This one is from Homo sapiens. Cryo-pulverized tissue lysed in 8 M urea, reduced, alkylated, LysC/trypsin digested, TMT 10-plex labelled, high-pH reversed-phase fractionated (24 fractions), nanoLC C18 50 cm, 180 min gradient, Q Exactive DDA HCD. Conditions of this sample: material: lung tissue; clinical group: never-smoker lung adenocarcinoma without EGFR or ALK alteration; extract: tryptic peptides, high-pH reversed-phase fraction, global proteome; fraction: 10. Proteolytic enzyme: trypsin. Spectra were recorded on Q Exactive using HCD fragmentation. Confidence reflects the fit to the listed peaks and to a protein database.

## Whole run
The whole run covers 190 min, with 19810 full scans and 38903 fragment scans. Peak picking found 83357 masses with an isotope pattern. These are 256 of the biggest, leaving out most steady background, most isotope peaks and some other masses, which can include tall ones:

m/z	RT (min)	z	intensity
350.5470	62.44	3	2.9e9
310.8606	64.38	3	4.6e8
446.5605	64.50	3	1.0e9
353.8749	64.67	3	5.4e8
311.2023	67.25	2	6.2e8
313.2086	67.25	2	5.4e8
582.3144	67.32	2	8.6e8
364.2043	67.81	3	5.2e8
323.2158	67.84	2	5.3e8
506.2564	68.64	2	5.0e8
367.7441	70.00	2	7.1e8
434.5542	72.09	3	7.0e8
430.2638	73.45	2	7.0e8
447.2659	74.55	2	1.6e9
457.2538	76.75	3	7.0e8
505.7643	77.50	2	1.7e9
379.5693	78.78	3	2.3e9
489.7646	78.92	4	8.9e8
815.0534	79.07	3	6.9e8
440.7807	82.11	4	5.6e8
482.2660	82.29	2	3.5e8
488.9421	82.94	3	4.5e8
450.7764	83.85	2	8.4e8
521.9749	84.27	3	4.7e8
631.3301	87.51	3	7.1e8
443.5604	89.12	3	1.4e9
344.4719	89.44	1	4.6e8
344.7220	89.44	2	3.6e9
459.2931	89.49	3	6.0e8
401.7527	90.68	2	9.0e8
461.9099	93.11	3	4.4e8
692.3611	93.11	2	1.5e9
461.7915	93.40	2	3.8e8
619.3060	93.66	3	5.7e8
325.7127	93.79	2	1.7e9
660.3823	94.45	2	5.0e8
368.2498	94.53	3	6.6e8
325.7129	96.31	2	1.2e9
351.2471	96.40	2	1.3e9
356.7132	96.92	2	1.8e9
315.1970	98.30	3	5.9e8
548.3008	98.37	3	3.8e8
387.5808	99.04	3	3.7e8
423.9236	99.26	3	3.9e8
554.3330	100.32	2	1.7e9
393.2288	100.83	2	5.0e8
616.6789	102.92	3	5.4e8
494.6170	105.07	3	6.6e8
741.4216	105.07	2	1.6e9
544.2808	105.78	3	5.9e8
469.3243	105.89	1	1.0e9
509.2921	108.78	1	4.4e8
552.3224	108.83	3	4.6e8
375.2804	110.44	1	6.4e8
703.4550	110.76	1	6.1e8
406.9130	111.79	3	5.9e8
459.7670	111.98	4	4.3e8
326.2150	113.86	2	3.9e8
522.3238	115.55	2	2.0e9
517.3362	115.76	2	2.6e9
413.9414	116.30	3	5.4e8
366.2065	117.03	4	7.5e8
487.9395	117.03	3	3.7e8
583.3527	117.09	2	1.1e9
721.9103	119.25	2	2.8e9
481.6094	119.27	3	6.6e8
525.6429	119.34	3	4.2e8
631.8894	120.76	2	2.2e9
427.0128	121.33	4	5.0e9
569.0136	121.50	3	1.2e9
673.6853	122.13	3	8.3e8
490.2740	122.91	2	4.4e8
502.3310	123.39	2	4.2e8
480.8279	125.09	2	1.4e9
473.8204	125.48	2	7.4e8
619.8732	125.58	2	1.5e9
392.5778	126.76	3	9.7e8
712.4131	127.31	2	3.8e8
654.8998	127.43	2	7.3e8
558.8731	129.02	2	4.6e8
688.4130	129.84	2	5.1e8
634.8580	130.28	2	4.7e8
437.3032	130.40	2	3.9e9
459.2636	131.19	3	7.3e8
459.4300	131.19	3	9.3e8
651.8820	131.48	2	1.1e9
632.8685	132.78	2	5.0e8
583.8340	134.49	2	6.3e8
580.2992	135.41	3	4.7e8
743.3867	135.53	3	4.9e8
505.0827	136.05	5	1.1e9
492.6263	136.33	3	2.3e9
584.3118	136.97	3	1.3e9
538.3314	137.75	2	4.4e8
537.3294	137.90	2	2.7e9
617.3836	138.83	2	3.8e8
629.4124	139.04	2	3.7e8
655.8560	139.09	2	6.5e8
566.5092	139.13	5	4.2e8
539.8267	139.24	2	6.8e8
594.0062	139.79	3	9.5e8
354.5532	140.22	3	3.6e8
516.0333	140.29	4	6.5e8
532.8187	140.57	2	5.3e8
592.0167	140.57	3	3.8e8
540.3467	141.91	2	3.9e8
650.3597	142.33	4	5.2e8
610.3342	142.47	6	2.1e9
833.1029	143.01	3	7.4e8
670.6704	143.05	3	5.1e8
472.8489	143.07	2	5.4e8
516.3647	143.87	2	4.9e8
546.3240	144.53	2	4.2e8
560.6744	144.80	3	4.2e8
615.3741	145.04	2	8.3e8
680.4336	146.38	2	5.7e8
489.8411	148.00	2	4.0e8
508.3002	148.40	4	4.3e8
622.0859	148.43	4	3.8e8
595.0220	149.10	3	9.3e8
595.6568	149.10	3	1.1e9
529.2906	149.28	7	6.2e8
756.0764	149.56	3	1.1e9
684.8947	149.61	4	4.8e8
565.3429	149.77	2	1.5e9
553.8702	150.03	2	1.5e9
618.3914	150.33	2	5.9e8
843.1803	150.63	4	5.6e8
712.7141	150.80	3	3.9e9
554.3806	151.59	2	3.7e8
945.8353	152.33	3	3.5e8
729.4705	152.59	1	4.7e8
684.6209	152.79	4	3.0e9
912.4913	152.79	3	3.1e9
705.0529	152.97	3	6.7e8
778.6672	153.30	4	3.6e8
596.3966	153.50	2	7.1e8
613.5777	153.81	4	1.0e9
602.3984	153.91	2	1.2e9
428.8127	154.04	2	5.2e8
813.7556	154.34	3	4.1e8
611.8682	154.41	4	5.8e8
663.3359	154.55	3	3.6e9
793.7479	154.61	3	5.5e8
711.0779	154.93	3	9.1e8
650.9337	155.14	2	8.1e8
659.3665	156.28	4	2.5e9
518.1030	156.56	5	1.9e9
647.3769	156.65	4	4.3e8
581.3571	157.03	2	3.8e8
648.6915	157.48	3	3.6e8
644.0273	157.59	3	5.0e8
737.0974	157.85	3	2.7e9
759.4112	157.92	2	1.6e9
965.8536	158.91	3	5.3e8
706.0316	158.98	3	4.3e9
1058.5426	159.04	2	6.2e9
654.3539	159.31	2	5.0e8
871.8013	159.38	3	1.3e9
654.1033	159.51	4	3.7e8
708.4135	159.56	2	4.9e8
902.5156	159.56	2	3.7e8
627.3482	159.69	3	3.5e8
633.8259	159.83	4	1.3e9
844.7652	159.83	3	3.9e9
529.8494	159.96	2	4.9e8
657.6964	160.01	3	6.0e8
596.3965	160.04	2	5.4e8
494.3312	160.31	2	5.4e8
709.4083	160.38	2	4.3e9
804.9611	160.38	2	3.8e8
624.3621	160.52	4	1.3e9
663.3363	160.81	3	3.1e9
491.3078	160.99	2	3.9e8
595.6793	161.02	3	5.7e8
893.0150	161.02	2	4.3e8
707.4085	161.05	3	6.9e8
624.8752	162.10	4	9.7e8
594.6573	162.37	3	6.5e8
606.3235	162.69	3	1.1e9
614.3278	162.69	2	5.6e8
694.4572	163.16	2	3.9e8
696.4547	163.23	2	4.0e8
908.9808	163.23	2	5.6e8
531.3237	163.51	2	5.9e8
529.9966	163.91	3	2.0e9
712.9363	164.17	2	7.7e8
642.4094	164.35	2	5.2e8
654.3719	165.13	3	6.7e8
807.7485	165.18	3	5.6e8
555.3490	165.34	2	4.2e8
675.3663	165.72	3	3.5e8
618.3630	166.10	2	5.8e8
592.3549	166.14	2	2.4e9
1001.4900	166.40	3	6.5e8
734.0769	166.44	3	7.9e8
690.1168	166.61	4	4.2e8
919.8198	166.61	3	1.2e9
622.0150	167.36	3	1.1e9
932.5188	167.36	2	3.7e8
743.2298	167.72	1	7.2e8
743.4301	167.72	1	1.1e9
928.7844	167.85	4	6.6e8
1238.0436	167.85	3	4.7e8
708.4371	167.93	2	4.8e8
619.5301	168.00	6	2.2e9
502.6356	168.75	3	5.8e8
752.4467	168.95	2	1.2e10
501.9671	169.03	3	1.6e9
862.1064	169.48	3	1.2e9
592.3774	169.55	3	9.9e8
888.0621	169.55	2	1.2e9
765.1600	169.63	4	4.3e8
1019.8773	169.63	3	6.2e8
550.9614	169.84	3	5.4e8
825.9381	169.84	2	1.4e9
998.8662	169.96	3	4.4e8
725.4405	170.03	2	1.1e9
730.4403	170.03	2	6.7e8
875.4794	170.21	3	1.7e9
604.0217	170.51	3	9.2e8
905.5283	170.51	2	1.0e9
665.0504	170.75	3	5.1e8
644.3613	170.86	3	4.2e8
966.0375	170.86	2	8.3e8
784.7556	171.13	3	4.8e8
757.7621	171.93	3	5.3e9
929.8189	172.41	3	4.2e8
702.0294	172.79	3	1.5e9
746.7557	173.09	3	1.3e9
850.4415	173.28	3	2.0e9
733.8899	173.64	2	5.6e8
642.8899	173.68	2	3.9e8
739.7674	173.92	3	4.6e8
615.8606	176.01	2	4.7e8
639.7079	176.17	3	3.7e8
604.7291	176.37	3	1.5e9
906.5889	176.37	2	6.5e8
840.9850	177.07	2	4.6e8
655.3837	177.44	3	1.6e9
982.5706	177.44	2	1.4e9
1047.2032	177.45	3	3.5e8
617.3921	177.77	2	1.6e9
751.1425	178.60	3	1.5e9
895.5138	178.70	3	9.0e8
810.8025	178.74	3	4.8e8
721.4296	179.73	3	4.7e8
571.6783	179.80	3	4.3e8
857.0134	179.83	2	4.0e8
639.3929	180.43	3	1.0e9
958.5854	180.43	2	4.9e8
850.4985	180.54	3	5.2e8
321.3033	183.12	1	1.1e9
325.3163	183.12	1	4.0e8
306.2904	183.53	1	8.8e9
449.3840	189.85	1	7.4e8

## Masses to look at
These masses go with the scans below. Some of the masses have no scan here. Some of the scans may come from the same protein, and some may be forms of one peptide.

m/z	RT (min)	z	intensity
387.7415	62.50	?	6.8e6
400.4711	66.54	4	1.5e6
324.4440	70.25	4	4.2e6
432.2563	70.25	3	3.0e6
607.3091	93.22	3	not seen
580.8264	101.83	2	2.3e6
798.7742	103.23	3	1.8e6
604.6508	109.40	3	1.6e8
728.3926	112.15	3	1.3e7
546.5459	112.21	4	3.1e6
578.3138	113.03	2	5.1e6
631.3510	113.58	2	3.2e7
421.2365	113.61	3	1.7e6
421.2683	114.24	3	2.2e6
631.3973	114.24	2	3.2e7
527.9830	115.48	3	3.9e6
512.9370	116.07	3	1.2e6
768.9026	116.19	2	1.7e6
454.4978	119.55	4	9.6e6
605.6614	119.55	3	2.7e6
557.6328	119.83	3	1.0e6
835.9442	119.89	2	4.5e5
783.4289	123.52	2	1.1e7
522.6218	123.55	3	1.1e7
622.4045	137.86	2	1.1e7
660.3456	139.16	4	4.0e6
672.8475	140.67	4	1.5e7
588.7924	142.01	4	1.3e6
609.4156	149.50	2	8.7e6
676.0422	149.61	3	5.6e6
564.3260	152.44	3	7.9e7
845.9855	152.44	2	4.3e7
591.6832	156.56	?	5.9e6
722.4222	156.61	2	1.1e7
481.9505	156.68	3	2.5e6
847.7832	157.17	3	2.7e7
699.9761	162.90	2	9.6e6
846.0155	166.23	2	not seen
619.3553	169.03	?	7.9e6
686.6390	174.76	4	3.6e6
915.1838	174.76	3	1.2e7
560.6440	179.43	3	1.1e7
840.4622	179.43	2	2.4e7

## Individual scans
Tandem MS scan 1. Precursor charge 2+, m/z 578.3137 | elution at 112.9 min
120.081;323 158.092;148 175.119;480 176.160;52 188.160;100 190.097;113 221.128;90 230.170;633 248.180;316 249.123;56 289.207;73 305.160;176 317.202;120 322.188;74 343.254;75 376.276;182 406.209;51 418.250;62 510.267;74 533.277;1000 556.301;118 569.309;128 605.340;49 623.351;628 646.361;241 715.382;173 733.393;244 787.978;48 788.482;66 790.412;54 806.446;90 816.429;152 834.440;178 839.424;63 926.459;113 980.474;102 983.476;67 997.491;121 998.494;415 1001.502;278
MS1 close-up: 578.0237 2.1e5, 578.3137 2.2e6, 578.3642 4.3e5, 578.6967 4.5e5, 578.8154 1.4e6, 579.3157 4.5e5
Candidates:
1) [TMT6plex]-STDISTFR (99%)
Fragment ions:
imm F	120.081
y1-NH3	158.092
y1	175.119
int. TF-CO	221.128
intact tag	230.170
int. TF	249.123
a1	289.207
y2-NH3	305.160
b1	317.202
y2	322.188
y3-NH3	406.209
b2	418.250
y4	510.267
b3	533.277
prec-H2O++	569.309
y5-H2O	605.340
y5	623.351
b4	646.361
b5-H2O	715.382
b5	733.393
a6	806.446
b6-H2O	816.429
b6	834.440
y7	839.424

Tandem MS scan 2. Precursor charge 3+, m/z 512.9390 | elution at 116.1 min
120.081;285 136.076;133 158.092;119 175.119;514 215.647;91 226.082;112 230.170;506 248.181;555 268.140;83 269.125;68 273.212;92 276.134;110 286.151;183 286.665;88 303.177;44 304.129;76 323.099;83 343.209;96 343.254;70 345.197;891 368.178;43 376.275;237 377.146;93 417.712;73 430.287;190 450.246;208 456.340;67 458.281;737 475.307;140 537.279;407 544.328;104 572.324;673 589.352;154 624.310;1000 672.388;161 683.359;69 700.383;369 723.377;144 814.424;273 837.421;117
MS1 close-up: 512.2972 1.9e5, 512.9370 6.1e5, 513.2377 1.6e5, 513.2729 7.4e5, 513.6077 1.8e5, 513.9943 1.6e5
Candidates:
1) [TMT6plex]-DLNQNVSSFQR (99%)
Fragment ions:
imm F	120.081
y1-NH3	158.092
y1	175.119
intact tag	230.170
int. FQ	276.134
y2-NH3	286.151
y2	303.177
b1	345.197
a2	430.287
y3	450.246
b2	458.281
y4	537.279
a3	544.328
b3	572.324
y5	624.310
a4	672.388
b4-NH3	683.359
b4	700.383
y6	723.377
b5	814.424
y7	837.421

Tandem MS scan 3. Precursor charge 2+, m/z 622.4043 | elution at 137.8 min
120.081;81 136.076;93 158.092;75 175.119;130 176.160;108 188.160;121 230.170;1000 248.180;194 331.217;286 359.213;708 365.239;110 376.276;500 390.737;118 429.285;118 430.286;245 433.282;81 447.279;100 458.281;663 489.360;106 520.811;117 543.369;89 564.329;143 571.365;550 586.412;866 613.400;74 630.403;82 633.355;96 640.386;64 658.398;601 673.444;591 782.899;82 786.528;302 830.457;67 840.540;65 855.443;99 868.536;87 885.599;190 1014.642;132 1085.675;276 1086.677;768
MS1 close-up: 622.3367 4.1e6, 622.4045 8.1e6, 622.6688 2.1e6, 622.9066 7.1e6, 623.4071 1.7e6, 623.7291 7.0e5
Candidates:
1) [TMT6plex]-EVLSPLK[TMT6plex] (99%)
Fragment ions:
intact tag	230.170
a1	331.217
b1	359.213
y1	376.276
a2	430.286
b2	458.281
y2	489.360
a3	543.369
b3	571.365
y3	586.412
prec-H2O++	613.400
a4	630.403
b4-H2O	640.386
b4	658.398
y4	673.444
y5	786.528
a6	840.540
b6	868.536
y6	885.599

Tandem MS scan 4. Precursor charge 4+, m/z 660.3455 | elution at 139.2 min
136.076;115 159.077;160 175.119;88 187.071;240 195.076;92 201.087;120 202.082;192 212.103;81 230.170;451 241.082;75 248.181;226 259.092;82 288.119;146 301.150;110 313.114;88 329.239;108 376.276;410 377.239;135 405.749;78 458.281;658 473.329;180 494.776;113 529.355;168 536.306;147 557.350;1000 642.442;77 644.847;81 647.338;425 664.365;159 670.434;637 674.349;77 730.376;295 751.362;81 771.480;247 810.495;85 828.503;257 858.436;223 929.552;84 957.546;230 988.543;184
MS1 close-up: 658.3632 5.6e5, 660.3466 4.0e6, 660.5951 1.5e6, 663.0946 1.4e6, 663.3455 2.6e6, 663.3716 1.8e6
Candidates:
1) [TMT6plex]-VEVITGEEAESNVLQM[Oxidation]QC[Carbamidomethyl]K[TMT6plex] (90%)
Fragment ions:
int. TG	159.077
int. GE	187.071
int. EA	201.087
int. SN	202.082
intact tag	230.170
int. EE-H2O	241.082
int. EE	259.092
int. TGE	288.119
int. SNV	301.150
b1	329.239
y1	376.276
b2	458.281
a3	529.355
y2	536.306
b3	557.350
a4	642.442
y3-NH3	647.338
y3	664.365
b4	670.434
b5	771.480
b6-H2O	810.495
b6	828.503
a7	929.552
b7	957.546
y6-CH4SO	988.543

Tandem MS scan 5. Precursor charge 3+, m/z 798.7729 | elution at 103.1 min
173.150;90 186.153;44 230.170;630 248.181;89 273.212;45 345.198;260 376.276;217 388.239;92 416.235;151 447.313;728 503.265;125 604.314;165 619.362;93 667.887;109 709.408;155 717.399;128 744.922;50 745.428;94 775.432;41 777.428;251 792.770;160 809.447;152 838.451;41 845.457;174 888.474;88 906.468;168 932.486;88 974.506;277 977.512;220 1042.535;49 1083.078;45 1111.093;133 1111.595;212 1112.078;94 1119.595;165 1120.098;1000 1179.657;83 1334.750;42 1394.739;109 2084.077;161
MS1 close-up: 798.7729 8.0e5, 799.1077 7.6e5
Candidates:
1) [TMT6plex]-DASTLQSQK[TMT6plex]AEGTGDAK[TMT6plex] (99%)
Fragment ions:
intact tag	230.170
b1	345.198
y1	376.276
a2	388.239
b2	416.235
y2	447.313
b3	503.265
b4	604.314
y4	619.362
y9++	667.887
b9++	709.408
b5	717.399
b10++	744.922
y11++	775.432
y6	777.428
prec-H2O+++	792.770
b11++	809.447
b6	845.457
b13++	888.474
y7	906.468
b7	932.486
b15++	974.506
y8	977.512
b8-H2O	1042.535

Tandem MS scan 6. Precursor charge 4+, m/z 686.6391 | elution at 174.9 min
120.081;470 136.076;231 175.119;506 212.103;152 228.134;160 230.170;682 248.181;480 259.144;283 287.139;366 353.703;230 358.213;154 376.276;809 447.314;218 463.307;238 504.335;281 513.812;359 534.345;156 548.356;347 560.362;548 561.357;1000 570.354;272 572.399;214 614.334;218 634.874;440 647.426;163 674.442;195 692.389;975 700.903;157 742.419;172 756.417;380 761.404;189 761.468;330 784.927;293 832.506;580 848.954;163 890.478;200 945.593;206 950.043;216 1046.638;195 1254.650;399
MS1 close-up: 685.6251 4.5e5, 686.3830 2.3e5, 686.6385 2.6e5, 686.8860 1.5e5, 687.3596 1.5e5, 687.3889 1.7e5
Candidates:
1) [TMT6plex]-GLLRVEELEDQGQTLANVFILR via the M+1 peak (99%)
Fragment ions:
imm F	120.081
y1	175.119
intact tag	230.170
b7++	513.812
y4	548.356
b8++	570.354
b9++	634.874
y5	647.426
b10++	692.389
b11++	756.417
y6	761.468
b12++	784.927
y7	832.506
b13++	848.954
b14-H2O++	890.478
y8	945.593
y9	1046.638

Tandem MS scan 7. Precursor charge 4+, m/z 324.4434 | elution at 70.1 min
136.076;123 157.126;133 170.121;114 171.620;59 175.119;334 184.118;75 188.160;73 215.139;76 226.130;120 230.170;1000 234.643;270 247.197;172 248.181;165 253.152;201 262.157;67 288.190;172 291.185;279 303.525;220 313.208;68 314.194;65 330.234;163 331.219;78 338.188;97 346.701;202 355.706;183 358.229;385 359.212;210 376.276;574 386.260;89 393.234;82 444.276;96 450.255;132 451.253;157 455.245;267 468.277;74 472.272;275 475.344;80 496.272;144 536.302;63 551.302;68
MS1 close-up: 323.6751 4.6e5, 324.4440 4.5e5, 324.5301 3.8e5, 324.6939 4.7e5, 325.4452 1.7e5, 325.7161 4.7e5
Candidates:
1) [TMT6plex]-QNLEIHRR (99%)
Fragment ions:
y1	175.119
y3-NH3++	226.130
intact tag	230.170
y3++	234.643
y4++	291.185
y2-H2O	313.208
y2-NH3	314.194
a1	330.234
y2	331.219
y5-H2O++	346.701
y5++	355.706
b1	358.229
a2	444.276
y3-NH3	451.253
b2-NH3	455.245
y3	468.277
b2	472.272

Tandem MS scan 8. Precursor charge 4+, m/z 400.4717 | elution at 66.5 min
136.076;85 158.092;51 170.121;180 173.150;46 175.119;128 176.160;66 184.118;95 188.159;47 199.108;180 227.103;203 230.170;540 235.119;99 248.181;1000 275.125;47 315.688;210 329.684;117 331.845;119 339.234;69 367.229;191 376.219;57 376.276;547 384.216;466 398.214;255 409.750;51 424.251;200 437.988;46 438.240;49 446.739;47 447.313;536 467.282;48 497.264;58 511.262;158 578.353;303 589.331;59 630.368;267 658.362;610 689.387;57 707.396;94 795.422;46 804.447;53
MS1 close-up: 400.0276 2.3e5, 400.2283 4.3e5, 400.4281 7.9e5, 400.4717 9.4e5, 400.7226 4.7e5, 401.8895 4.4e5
Candidates:
1) [TMT6plex]-HGPHHPEMAK[TMT6plex] (99%)
Fragment ions:
b1++	184.118
int. PE-CO	199.108
int. PE	227.103
intact tag	230.170
int. PH	235.119
int. HH	275.125
b4++	329.684
a1	339.234
b1	367.229
y1	376.276
b5++	398.214
b2	424.251
b6++	446.739
y2	447.313
b7++	511.262
y3	578.353
a4	630.368
b4	658.362
y4-H2O	689.387
y4	707.396
b5	795.422
y5	804.447

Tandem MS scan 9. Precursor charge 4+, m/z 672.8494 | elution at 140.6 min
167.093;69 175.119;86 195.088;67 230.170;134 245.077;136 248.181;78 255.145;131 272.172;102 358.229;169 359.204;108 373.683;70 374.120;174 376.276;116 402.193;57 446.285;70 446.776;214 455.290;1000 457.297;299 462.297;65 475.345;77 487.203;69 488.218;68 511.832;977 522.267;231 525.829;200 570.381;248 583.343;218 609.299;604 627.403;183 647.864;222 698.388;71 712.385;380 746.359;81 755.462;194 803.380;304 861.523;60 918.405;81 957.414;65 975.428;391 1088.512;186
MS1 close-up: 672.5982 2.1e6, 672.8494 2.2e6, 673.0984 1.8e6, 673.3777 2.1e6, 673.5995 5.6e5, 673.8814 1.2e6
Candidates:
1) [TMT6plex]-QVLGQM[Oxidation]VIDEELLGDGHSYSPR (90%)
Fragment ions:
int. GH-CO	167.093
y1	175.119
int. GH	195.088
intact tag	230.170
int. DE	245.077
y2-NH3	255.145
y2	272.172
b1	358.229
y3	359.204
y6++	373.683
int. DEE	374.120
y7++	402.193
b2	457.297
int. IDEE	487.203
y9++	488.218
y4	522.267
b3	570.381
y5	609.299
b4	627.403
y6	746.359
b5	755.462
y7	803.380
y8	918.405
y9-H2O	957.414
y9	975.428
y10	1088.512

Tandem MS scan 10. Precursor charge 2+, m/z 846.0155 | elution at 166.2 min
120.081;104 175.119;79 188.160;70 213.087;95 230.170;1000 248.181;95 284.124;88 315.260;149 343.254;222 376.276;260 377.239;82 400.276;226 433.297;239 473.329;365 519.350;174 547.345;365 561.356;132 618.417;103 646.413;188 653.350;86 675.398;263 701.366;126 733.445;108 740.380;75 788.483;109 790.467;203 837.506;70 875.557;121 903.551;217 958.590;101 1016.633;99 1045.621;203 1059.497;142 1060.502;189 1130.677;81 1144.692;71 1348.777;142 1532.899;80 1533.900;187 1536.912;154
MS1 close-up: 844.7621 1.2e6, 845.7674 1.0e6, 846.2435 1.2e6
Candidates:
1) [TMT6plex]-LGFVSGLINQGK[TMT6plex] (99%)
Fragment ions:
imm F	120.081
intact tag	230.170
a1	315.260
b1	343.254
y1	376.276
b2	400.276
y2	433.297
a3	519.350
b3	547.345
y3	561.356
a4	618.417
b4	646.413
y4	675.398
b5	733.445
y5	788.483
b6	790.467
prec-NH3++	837.506
a7	875.557
b7	903.551
y7	958.590
b8	1016.633
y8	1045.621
b9	1130.677
y9	1144.692
y11	1348.777

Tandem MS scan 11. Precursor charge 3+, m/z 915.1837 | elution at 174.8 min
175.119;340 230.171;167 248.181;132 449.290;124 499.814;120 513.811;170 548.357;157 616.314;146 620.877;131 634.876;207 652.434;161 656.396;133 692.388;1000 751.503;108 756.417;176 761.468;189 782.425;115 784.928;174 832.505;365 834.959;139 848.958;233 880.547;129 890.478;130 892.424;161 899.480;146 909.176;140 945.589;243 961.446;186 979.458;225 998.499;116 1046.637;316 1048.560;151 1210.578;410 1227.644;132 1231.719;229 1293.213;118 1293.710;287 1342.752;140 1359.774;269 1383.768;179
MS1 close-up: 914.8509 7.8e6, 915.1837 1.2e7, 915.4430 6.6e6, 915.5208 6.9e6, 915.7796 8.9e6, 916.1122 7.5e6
Candidates:
1) [TMT6plex]-GLLRVEELEDQGQTLANVFILR via the M+1 peak (99%)
Fragment ions:
y1	175.119
intact tag	230.171
b6++	449.290
b7++	513.811
y4	548.357
b9++	634.876
b4-NH3	652.434
b10++	692.388
b5-NH3	751.503
b11++	756.417
y6	761.468
b12++	784.928
y7	832.505
b13++	848.958
b6-NH3	880.547
b14-H2O++	890.478
b14++	899.480
prec-NH3+++	909.176
y8	945.589
y9	1046.637
b17++	1048.560
y11	1231.719
y12-NH3	1342.752
y12	1359.774
b10	1383.768

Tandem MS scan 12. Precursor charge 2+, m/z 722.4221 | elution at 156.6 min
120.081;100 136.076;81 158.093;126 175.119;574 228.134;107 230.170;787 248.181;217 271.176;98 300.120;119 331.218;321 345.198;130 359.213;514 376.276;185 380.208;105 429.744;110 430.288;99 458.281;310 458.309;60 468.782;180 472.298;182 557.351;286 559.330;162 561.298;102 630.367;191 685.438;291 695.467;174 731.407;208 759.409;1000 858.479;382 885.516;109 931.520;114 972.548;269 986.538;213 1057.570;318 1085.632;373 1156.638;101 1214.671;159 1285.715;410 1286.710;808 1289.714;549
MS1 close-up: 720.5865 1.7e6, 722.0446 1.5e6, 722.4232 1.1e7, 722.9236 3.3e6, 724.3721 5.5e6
Candidates:
1) [TMT6plex]-ELSAEVQAVLR (99%)
Fragment ions:
y1-NH3	158.093
y1	175.119
int. VQ	228.134
intact tag	230.170
y2-NH3	271.176
a1	331.218
b1	359.213
y4	458.309
b2	472.298
b3	559.330
b4	630.367
y6	685.438
b5	759.409
b6	858.479
y8	885.516
y9	972.548
b7	986.538
b8	1057.570
y10	1085.632
b9	1156.638

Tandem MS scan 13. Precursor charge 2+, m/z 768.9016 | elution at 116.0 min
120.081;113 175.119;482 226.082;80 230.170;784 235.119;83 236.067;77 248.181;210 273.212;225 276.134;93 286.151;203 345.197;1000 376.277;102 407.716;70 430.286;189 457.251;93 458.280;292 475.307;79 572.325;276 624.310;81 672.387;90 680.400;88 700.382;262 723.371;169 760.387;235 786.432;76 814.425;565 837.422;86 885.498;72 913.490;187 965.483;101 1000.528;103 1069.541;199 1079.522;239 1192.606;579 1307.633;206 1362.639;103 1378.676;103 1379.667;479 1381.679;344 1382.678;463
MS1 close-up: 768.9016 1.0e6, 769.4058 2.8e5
The same neutral mass as scan 2, at another charge and at about the same time. Shared peaks include scan 2's b2, b3, b4, b5, y1, y5, y6 and y7.
Candidates:
1) [TMT6plex]-DLNQNVSSFQR (99%)
Fragment ions:
imm F	120.081
y1	175.119
intact tag	230.170
int. FQ	276.134
y2-NH3	286.151
b1	345.197
a2	430.286
b2	458.280
b3	572.325
y5	624.310
a4	672.387
b4	700.382
y6	723.371
prec-NH3++	760.387
a5	786.432
b5	814.425
y7	837.422
a6	885.498
b6	913.490
y8	965.483
b7	1000.528
b8-H2O	1069.541
y9	1079.522
y10	1192.606

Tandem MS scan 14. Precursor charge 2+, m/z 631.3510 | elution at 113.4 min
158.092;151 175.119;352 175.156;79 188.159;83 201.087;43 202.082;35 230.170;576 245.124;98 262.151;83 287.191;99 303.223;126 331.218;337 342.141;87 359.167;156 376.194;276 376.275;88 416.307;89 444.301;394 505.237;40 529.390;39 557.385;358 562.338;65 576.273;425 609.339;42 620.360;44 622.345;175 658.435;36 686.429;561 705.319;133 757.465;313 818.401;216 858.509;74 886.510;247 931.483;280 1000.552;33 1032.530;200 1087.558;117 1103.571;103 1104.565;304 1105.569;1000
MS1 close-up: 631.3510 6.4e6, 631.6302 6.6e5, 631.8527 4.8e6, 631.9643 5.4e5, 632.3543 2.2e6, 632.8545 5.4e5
Candidates:
1) [TMT6plex]-TLLEAENSR (99%)
Fragment ions:
y1-NH3	158.092
y1	175.119
int. EA	201.087
int. NS	202.082
intact tag	230.170
y2-NH3	245.124
y2	262.151
a1	303.223
b1	331.218
y3-NH3	359.167
y3	376.194
a2	416.307
b2	444.301
y4	505.237
a3	529.390
b3	557.385
y5	576.273
prec-H2O++	622.345
a4	658.435
b4	686.429
y6	705.319
b5	757.465
y7	818.401
a6	858.509
b6	886.510
y8	931.483
b7	1000.552

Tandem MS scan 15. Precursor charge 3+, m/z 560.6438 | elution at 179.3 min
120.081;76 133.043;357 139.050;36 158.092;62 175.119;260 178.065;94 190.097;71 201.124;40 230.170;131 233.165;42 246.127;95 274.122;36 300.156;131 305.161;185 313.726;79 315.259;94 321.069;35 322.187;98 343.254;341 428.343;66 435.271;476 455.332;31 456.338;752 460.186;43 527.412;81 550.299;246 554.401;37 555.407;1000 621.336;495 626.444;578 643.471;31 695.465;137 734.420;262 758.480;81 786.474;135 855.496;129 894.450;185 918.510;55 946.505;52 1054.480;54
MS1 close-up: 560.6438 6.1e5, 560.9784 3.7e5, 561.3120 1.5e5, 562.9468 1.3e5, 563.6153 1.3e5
Candidates:
1) [TMT6plex]-LLVAC[Carbamidomethyl]C[Carbamidomethyl]LADIFR (99%)
Fragment ions:
imm F	120.081
imm C(cam)	133.043
y1-NH3	158.092
y1	175.119
intact tag	230.170
int. C[Carbamidomethyl]L-CO	246.127
int. C[Carbamidomethyl]L	274.122
int. LAD	300.156
y2-NH3	305.161
a1	315.259
int. C[Carbamidomethyl]C[Carbamidomethyl]	321.069
y2	322.187
b1	343.254
a2	428.343
y3	435.271
b2	456.338
int. C[Carbamidomethyl]LAD	460.186
a3	527.412
y4	550.299
b3	555.407
y5	621.336
b4	626.444
y6	734.420
a5	758.480
b5	786.474
y7	894.450
a6	918.510
b6	946.505
y8	1054.480

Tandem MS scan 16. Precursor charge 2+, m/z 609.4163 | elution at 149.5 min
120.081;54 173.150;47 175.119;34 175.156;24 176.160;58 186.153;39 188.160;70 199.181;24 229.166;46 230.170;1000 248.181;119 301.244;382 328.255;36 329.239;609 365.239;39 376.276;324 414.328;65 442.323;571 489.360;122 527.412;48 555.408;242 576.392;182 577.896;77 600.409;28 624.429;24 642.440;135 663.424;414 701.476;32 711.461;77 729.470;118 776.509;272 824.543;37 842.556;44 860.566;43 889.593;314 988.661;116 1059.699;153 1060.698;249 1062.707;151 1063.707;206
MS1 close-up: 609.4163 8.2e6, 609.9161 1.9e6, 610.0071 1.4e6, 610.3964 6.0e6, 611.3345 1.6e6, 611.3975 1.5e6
Candidates:
1) [TMT6plex]-VLISSLK[TMT6plex] (50%)
2) [TMT6plex]-VILSSLK[TMT6plex] (50%)
Mass alone cannot separate the I and L versions.
Fragment ions, assuming the first:
intact tag	230.170
a1	301.244
b1	329.239
y1	376.276
a2	414.328
b2	442.323
y2	489.360
a3	527.412
b3	555.408
y3	576.392
prec-H2O++	600.409
b4-H2O	624.429
b4	642.440
y4	663.424
a5	701.476
b5-H2O	711.461
b5	729.470
y5	776.509
b6-H2O	824.543
b6	842.556
y6	889.593

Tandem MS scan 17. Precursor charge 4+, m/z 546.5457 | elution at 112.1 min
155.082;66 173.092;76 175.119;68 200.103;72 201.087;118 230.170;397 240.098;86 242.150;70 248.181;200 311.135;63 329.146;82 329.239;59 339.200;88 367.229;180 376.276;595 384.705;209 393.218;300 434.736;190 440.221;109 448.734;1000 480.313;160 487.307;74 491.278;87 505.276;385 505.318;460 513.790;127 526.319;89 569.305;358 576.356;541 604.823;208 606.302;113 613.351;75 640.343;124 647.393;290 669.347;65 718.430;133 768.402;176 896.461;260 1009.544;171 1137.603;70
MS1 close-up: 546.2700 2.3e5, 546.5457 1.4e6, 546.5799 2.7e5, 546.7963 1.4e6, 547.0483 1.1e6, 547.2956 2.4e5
Candidates:
1) [TMT6plex]-HLC[Carbamidomethyl]QQLQAEQAAAEK[TMT6plex] (99%)
Fragment ions:
int. AE-CO	173.092
int. QA	200.103
int. AE	201.087
intact tag	230.170
int. QL	242.150
int. QAE-H2O	311.135
int. QAE	329.146
b1	367.229
y1	376.276
b4++	384.705
b5-NH3++	440.221
b5++	448.734
b2	480.313
y2-H2O	487.307
b6++	505.276
y2	505.318
b7++	569.305
y3	576.356
b8++	604.823
b3	640.343
y4	647.393
b9++	669.347
y5	718.430
b4	768.402
b5	896.461
b6	1009.544
b7	1137.603

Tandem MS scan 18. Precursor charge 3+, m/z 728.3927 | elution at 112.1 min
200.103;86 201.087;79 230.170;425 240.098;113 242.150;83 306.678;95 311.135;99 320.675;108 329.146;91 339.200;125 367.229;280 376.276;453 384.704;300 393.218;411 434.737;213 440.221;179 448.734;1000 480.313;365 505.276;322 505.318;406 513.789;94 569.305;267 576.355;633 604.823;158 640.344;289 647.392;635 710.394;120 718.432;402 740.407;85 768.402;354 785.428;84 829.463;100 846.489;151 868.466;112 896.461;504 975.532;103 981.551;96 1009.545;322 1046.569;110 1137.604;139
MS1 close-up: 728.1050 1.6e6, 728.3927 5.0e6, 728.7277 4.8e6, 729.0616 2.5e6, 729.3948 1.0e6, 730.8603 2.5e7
Same neutral mass as scan 17, at another charge and at about the same time. Shared peaks include scan 17's b7, b7++, b8++, y1, y2, y3, y4 and y5.
Candidates:
1) [TMT6plex]-HLC[Carbamidomethyl]QQLQAEQAAAEK[TMT6plex] (99%)
Fragment ions:
int. QA	200.103
int. AE	201.087
intact tag	230.170
int. QL	242.150
int. QAE-H2O	311.135
b3++	320.675
int. QAE	329.146
b1	367.229
y1	376.276
b4++	384.704
b5-NH3++	440.221
b5++	448.734
b2	480.313
b6++	505.276
y2	505.318
b7++	569.305
y3	576.355
b8++	604.823
b3	640.344
y4	647.392
y5	718.432
a4	740.407
b4	768.402
y6-NH3	829.463
y6	846.489
a5	868.466
b5	896.461
y7	975.532
a6	981.551
b6	1009.545
y8	1046.569
b7	1137.604

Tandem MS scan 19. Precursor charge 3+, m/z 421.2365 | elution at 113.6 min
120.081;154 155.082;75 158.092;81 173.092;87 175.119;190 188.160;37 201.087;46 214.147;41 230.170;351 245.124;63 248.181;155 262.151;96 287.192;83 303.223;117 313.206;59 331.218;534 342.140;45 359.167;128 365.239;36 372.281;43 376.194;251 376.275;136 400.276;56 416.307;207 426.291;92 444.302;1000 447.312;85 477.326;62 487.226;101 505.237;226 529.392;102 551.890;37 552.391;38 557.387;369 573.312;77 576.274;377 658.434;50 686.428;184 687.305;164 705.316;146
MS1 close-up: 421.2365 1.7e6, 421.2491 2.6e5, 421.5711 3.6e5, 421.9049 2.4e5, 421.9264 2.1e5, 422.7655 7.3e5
The same neutral mass as scan 14, at another charge and at about the same time. The peaks in common include scan 14's b3, b4, y1, y2, y3, y4, y5 and y6.
Candidates:
1) [TMT6plex]-TLLEAENSR (99%)
Fragment ions:
y1-NH3	158.092
int. EA-CO	173.092
y1	175.119
int. EA	201.087
intact tag	230.170
y2-NH3	245.124
y2	262.151
a1	303.223
b1	331.218
y3-NH3	359.167
y3	376.194
a2	416.307
b2-H2O	426.291
b2	444.302
y4-H2O	487.226
y4	505.237
a3	529.392
b3	557.387
y5	576.274
a4	658.434
b4	686.428
y6-H2O	687.305
y6	705.316

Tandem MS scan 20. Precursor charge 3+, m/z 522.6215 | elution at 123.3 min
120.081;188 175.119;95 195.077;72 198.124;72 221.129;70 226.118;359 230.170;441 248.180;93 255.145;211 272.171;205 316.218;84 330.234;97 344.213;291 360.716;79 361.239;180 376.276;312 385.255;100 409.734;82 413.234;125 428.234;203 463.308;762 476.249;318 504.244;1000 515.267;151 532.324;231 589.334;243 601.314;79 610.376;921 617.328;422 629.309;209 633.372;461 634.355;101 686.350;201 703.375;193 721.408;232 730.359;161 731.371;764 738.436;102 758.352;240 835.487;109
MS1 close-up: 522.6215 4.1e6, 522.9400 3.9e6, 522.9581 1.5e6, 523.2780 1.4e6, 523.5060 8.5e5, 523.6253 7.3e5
Candidates:
1) [TMT6plex]-NC[Carbamidomethyl]LNPQFSK[TMT6plex] (99%)
Fragment ions:
imm F	120.081
int. PQ-CO	198.124
int. PQ	226.118
intact tag	230.170
a1	316.218
b1	344.213
y4-H2O++	360.716
y1	376.276
y5-NH3++	409.734
y2	463.308
a2	476.249
b2	504.244
a3	589.334
y3	610.376
b3	617.328
a4	703.375
y4-NH3	721.408
b4	731.371
y4	738.436
y5	835.487

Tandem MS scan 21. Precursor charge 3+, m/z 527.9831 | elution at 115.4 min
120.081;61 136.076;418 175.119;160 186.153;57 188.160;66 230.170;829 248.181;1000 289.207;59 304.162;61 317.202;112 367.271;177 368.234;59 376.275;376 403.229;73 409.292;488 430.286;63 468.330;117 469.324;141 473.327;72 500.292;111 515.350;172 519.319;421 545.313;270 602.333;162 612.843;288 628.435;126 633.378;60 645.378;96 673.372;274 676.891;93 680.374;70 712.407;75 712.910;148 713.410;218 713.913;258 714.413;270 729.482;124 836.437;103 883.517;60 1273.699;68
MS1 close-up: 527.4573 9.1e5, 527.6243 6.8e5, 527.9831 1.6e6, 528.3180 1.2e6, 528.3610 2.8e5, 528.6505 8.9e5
Candidates:
1) [TMT6plex]-SIDGAYTIRK[TMT6plex] (99%)
Fragment ions:
imm Y	136.076
intact tag	230.170
a1	289.207
b1	317.202
y1	376.275
b2	430.286
y2-NH3	515.350
y7++	519.319
b3	545.313
b4	602.333
y3-NH3	628.435
y9++	633.378
a5	645.378
b5	673.372
y4-NH3	729.482
b6	836.437

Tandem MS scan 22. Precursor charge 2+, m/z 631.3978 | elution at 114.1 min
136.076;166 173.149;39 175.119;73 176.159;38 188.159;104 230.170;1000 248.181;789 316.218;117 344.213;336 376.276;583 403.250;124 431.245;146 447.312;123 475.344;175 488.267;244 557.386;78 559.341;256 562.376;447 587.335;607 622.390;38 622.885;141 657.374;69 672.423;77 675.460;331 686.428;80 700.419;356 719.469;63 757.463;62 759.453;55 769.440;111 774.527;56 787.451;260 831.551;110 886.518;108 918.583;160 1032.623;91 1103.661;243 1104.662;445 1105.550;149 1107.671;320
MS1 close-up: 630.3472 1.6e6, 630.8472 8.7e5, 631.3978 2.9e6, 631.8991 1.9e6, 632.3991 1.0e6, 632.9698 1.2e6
Candidates:
1) [TMT6plex]-NSGVISVK[TMT6plex] (99%)
Fragment ions:
intact tag	230.170
a1	316.218
b1	344.213
y1	376.276
a2	403.250
b2	431.245
y2	475.344
b3	488.267
a4	559.341
y3	562.376
b4	587.335
prec-H2O++	622.390
prec-NH3++	622.885
a5	672.423
y4	675.460
b5	700.419
a6	759.453
b6-H2O	769.440
y5	774.527
b6	787.451
y6	831.551
b7	886.518
y7	918.583

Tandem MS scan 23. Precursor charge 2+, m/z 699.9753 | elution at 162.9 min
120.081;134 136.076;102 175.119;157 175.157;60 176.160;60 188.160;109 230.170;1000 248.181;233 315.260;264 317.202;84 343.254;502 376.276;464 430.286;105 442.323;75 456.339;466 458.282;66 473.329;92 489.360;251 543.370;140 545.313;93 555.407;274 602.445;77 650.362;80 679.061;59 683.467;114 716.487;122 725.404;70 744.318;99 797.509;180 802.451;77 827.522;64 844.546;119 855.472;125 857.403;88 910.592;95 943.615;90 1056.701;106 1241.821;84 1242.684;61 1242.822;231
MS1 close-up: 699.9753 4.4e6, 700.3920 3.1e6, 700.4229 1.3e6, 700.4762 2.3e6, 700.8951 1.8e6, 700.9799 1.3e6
Candidates:
1) [TMT6plex]-LLVQNILK[TMT6plex] (99%)
Fragment ions:
intact tag	230.170
a1	315.260
b1	343.254
y1	376.276
b2	456.339
y2	489.360
b3	555.407
y3	602.445
b4	683.467
y4	716.487
b5	797.509
y5-NH3	827.522
y5	844.546
b6	910.592
y6	943.615
y7	1056.701

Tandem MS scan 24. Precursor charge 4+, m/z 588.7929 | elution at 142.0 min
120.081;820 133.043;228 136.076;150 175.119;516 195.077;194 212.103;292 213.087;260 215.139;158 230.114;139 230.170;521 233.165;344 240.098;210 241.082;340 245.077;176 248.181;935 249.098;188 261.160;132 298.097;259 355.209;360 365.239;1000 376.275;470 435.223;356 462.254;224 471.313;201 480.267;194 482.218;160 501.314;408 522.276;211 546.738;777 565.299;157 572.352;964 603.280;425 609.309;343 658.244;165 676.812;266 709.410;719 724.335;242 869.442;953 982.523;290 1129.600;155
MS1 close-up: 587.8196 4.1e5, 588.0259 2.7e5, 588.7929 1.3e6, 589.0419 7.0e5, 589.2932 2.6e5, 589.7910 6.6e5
Candidates:
1) [TMT6plex]-QEEDSYEIFIC[Carbamidomethyl]HANVIR (90%)
Fragment ions:
imm F	120.081
imm C(cam)	133.043
imm Y	136.076
y1	175.119
intact tag	230.170
y6++	355.209
y7++	435.223
int. IC[Carbamidomethyl]HA	482.218
y4	501.314
y9++	565.299
y5	572.352
y6	709.410
y7	869.442
y8	982.523
y9	1129.600

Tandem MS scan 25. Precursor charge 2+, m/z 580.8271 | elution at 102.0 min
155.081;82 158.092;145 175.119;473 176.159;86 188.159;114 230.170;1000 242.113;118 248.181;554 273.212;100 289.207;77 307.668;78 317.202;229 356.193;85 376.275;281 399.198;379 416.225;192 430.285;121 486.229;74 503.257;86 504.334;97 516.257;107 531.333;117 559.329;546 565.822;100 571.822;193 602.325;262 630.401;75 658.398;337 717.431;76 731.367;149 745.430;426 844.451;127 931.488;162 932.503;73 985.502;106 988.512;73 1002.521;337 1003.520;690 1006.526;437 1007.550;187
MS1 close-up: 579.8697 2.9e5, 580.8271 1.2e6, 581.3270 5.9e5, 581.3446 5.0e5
Candidates:
1) [TMT6plex]-SLEVSPGSR (99%)
Fragment ions:
int. PG	155.081
y1-NH3	158.092
y1	175.119
intact tag	230.170
int. SPG	242.113
a1	289.207
b1	317.202
y4-NH3	399.198
y4	416.225
b2	430.285
y5-NH3	486.229
y5	503.257
a3	531.333
b3	559.329
prec-H2O++	571.822
y6	602.325
a4	630.401
b4	658.398
a5	717.431
y7	731.367
b5	745.430
y8	844.451

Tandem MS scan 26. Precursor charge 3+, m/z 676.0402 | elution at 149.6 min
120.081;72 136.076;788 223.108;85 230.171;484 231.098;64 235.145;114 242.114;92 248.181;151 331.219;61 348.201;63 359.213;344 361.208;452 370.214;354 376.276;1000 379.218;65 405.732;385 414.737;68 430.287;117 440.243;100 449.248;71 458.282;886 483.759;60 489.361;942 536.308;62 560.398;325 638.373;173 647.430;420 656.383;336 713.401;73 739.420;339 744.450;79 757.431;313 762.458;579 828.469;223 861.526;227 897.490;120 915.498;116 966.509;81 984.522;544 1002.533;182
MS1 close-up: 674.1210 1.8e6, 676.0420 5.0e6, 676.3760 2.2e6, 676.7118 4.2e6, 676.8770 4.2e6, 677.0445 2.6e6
Candidates:
1) [TMT6plex]-EVPTTASSYVDSALK[TMT6plex] (99%)
Fragment ions:
imm Y	136.076
intact tag	230.171
a1	331.219
b1	359.213
y1	376.276
a2	430.287
b2	458.282
y2	489.361
y3	560.398
b4-H2O	638.373
y4	647.430
b4	656.383
b5-H2O	739.420
y5-H2O	744.450
b5	757.431
y5	762.458
b6	828.469
y6	861.526
b7-H2O	897.490
b7	915.498
b8-H2O	984.522
b8	1002.533

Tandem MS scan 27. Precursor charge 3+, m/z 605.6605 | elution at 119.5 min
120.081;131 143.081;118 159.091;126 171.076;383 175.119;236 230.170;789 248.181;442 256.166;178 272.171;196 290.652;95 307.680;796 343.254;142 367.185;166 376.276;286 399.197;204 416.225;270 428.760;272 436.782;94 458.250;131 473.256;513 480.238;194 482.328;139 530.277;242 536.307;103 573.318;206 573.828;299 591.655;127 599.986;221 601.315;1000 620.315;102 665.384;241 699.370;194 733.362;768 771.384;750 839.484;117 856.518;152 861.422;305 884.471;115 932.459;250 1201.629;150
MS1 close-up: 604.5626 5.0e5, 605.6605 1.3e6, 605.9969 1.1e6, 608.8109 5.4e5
Candidates:
1) [TMT6plex]-RLIEDTEDWRPR (85%)
Fragment ions:
imm W	159.091
y1	175.119
intact tag	230.170
y2	272.171
y4++	307.680
b5++	428.760
y7++	480.238
b2-NH3	482.328
prec-NH3+++	599.986
b8++	601.315
b5-NH3	839.484
b5	856.518
b8	1201.629

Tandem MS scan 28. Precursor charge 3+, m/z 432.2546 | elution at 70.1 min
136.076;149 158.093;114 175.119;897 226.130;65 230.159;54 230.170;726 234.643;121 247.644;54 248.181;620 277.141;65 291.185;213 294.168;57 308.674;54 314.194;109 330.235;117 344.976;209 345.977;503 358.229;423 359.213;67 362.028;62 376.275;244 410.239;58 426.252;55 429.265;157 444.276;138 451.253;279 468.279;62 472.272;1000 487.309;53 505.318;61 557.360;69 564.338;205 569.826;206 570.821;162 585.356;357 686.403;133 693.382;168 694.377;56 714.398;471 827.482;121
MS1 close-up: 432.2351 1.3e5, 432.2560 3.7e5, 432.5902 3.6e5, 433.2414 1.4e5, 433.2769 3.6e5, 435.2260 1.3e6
Same neutral mass as scan 7, at another charge and at about the same time. Recurring here: that scan's b1, b2, y1, y3, y3++ and y4++.
Candidates:
1) [TMT6plex]-QNLEIHRR (99%)
Fragment ions:
y1-NH3	158.093
y1	175.119
y3-NH3++	226.130
intact tag	230.170
y3++	234.643
y4++	291.185
int. HR	294.168
y2-NH3	314.194
a1	330.235
b1	358.229
prec-H2O+++	426.252
a2	444.276
y3-NH3	451.253
y3	468.279
b2	472.272
a3	557.360
y4-NH3	564.338
b3	585.356
a4	686.403
y5-NH3	693.382
b4	714.398
b5	827.482

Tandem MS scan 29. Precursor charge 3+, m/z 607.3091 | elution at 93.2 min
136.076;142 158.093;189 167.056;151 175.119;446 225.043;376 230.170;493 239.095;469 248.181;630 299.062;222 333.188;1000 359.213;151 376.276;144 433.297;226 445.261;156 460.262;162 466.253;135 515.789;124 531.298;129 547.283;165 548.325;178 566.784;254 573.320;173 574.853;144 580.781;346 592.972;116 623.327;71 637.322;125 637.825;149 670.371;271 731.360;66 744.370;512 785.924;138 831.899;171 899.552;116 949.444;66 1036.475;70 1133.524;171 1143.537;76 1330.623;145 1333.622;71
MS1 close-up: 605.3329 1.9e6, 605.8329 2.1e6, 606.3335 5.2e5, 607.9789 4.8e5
Candidates:
1) [TMT6plex]-ETARPSC[Carbamidomethyl]EIVDGTR (99%)
Fragment ions:
y1-NH3	158.093
y1	175.119
intact tag	230.170
y3	333.188
b1	359.213
b2	460.262
b3	531.298
y5	547.283
b8++	580.781
b9++	637.322
b9++ isotope	637.825
b4-NH3	670.371
y13++	731.360
b11++	744.370
y8	949.444
y9	1036.475
y10	1133.524
b8-NH3	1143.537

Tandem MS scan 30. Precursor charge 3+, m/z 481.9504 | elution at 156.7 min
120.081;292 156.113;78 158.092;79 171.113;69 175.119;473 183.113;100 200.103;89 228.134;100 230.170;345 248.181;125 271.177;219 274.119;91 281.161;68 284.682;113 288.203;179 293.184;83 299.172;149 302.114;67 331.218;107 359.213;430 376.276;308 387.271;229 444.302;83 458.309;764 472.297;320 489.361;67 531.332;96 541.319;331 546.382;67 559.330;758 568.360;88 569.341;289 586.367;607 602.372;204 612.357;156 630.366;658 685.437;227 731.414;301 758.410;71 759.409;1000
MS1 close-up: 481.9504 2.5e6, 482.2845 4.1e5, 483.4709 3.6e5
Same neutral mass as scan 12, at another charge and at about the same time. Shared peaks include that scan's b1, b2, b3, b4, b5, y1, y4 and y6.
Candidates:
1) [TMT6plex]-ELSAEVQAVLR (99%)
Fragment ions:
y1-NH3	158.092
int. AV	171.113
y1	175.119
int. QA	200.103
int. VQ	228.134
intact tag	230.170
y2-NH3	271.177
y2	288.203
int. VQA	299.172
a1	331.218
b1	359.213
y3	387.271
a2	444.302
y4	458.309
b2	472.297
a3	531.332
b3-H2O	541.319
b3	559.330
y5-NH3	569.341
y5	586.367
a4	602.372
b4-H2O	612.357
b4	630.366
y6	685.437
a5	731.414
b5	759.409

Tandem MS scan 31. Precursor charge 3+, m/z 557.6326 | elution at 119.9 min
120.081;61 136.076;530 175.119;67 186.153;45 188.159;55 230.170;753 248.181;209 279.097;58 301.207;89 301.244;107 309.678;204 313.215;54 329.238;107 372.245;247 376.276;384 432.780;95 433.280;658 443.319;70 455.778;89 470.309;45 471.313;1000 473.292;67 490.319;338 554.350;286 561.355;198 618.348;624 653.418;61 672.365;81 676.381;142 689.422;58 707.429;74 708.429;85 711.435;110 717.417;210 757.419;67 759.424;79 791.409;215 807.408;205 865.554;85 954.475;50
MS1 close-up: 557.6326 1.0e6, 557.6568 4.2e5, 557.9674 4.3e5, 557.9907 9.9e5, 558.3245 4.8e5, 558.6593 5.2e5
Candidates:
1) [TMT6plex]-AAVM[Oxidation]VYDDANK[TMT6plex] (99%)
Fragment ions:
imm Y	136.076
intact tag	230.170
int. YD	279.097
b1	301.207
b2	372.245
y1	376.276
a3	443.319
b3	471.313
y2-NH3	473.292
y2	490.319
b4-CH4SO	554.350
y3	561.355
b4	618.348
b5-CH4SO	653.418
y4	676.381
a5	689.422
b5	717.417
y5	791.409
y6	954.475

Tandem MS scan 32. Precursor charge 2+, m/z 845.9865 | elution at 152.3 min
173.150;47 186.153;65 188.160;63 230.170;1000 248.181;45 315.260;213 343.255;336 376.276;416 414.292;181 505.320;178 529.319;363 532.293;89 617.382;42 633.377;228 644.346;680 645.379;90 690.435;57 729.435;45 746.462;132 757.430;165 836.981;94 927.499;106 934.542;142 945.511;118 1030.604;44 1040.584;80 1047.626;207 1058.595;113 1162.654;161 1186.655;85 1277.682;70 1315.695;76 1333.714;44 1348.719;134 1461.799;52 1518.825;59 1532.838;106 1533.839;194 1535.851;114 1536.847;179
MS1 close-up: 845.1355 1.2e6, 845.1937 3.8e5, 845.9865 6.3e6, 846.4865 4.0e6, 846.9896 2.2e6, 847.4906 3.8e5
Candidates:
1) [TMT6plex]-LADDLSTLQEK[TMT6plex] (99%)
Fragment ions:
intact tag	230.170
a1	315.260
b1	343.255
y1	376.276
b2	414.292
y2	505.320
b3	529.319
y3	633.377
b4	644.346
y4-NH3	729.435
y4	746.462
b5	757.430
prec-H2O++	836.981
b7-H2O	927.499
y6	934.542
b7	945.511
y7-NH3	1030.604
b8-H2O	1040.584
y7	1047.626
b8	1058.595
y8	1162.654
b9	1186.655
y9	1277.682
b10	1315.695
y10	1348.719

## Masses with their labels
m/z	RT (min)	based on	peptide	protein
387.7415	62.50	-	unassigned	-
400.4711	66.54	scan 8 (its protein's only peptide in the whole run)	[TMT6plex]-HGPHHPEMAK[TMT6plex]	PIGO (rests on one peptide)
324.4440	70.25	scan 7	[TMT6plex]-QNLEIHRR	RBM10 (or a close relative)
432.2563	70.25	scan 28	[TMT6plex]-QNLEIHRR	RBM10 (or a close relative)
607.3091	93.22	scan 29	[TMT6plex]-ETARPSC[Carbamidomethyl]EIVDGTR	GBF1
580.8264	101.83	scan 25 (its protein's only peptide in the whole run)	[TMT6plex]-SLEVSPGSR	TEX264 (rests on one peptide)
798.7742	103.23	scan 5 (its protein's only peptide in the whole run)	[TMT6plex]-DASTLQSQK[TMT6plex]AEGTGDAK[TMT6plex]	HMGN4 (rests on one peptide)
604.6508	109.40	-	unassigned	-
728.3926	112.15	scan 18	[TMT6plex]-HLC[Carbamidomethyl]QQLQAEQAAAEK[TMT6plex]	NUMA1
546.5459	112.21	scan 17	[TMT6plex]-HLC[Carbamidomethyl]QQLQAEQAAAEK[TMT6plex]	NUMA1
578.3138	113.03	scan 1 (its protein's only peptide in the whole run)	[TMT6plex]-STDISTFR	GHDC (rests on one peptide)
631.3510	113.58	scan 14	[TMT6plex]-TLLEAENSR	NES
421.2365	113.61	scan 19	[TMT6plex]-TLLEAENSR	NES
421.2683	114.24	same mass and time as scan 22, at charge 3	[TMT6plex]-NSGVISVK[TMT6plex]	CPNE3
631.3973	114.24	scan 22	[TMT6plex]-NSGVISVK[TMT6plex]	CPNE3
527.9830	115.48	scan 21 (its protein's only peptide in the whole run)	[TMT6plex]-SIDGAYTIRK[TMT6plex]	VCAM1 (rests on one peptide)
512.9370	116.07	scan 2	[TMT6plex]-DLNQNVSSFQR	ATP6V0A2
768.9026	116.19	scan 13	[TMT6plex]-DLNQNVSSFQR	ATP6V0A2
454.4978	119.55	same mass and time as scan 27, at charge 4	[TMT6plex]-RLIEDTEDWRPR	PDLIM5
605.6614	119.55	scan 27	[TMT6plex]-RLIEDTEDWRPR	PDLIM5
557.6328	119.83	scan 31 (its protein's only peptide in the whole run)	[TMT6plex]-AAVM[Oxidation]VYDDANK[TMT6plex]	ENAH (rests on one peptide)
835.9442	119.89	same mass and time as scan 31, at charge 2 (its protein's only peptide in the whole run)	[TMT6plex]-AAVM[Oxidation]VYDDANK[TMT6plex]	ENAH (rests on one peptide)
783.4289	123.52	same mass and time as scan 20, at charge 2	[TMT6plex]-NC[Carbamidomethyl]LNPQFSK[TMT6plex]	CPNE3
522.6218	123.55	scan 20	[TMT6plex]-NC[Carbamidomethyl]LNPQFSK[TMT6plex]	CPNE3
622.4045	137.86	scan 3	[TMT6plex]-EVLSPLK[TMT6plex]	POF1B
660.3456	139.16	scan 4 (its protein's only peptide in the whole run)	[TMT6plex]-VEVITGEEAESNVLQM[Oxidation]QC[Carbamidomethyl]K[TMT6plex]	RANBP3 (rests on one peptide)
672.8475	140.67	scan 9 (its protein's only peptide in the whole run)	[TMT6plex]-QVLGQM[Oxidation]VIDEELLGDGHSYSPR	PSMB4 (rests on one peptide)
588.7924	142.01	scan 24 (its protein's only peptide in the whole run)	[TMT6plex]-QEEDSYEIFIC[Carbamidomethyl]HANVIR	PGAM5 (rests on one peptide)
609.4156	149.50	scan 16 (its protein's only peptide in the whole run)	[TMT6plex]-VLISSLK[TMT6plex] (I or L uncertain)	CPSF7 (or a close relative) (rests on one peptide)
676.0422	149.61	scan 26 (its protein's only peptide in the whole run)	[TMT6plex]-EVPTTASSYVDSALK[TMT6plex]	COG2 (rests on one peptide)
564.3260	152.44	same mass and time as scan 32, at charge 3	[TMT6plex]-LADDLSTLQEK[TMT6plex]	NUMA1
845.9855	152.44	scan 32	[TMT6plex]-LADDLSTLQEK[TMT6plex]	NUMA1
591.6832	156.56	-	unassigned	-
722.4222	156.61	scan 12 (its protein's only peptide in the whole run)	[TMT6plex]-ELSAEVQAVLR	MARVELD2 (rests on one peptide)
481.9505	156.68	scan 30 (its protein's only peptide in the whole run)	[TMT6plex]-ELSAEVQAVLR	MARVELD2 (rests on one peptide)
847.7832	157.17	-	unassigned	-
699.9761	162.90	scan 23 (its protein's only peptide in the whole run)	[TMT6plex]-LLVQNILK[TMT6plex]	NGEF (rests on one peptide)
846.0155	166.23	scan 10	[TMT6plex]-LGFVSGLINQGK[TMT6plex]	ATP6V0A2
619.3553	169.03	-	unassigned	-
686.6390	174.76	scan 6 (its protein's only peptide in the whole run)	[TMT6plex]-GLLRVEELEDQGQTLANVFILR via the M+1 peak	NGEF (rests on one peptide)
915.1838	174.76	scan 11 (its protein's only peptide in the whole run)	[TMT6plex]-GLLRVEELEDQGQTLANVFILR via the M+1 peak	NGEF (rests on one peptide)
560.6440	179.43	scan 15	[TMT6plex]-LLVAC[Carbamidomethyl]C[Carbamidomethyl]LADIFR	PDS5A (or a close relative)
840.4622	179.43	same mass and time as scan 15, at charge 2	[TMT6plex]-LLVAC[Carbamidomethyl]C[Carbamidomethyl]LADIFR	PDS5A (or a close relative)

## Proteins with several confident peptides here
- Scans 2, 10 and 13: 2 peptides of V-type proton ATPase 116 kDa subunit a 2 (ATP6V0A2, Q9Y487). These scans cover residues 39-49 and 173-184 of its 856 residues.
- Scans 6, 11 and 23: 2 peptides of Ephexin-1 (NGEF, Q8N5V2). These scans cover residues 421-428 and 546-567 of its 710 residues.
- Scans 17, 18 and 32: 2 peptides of Nuclear mitotic apparatus protein 1 (NUMA1, Q14980). These scans cover residues 898-908 and 1365-1379 of its 2115 residues.
- Scans 20 and 22: 2 peptides of Copine-3 (CPNE3, O75131). These scans cover residues 53-61 and 263-270 of its 537 residues.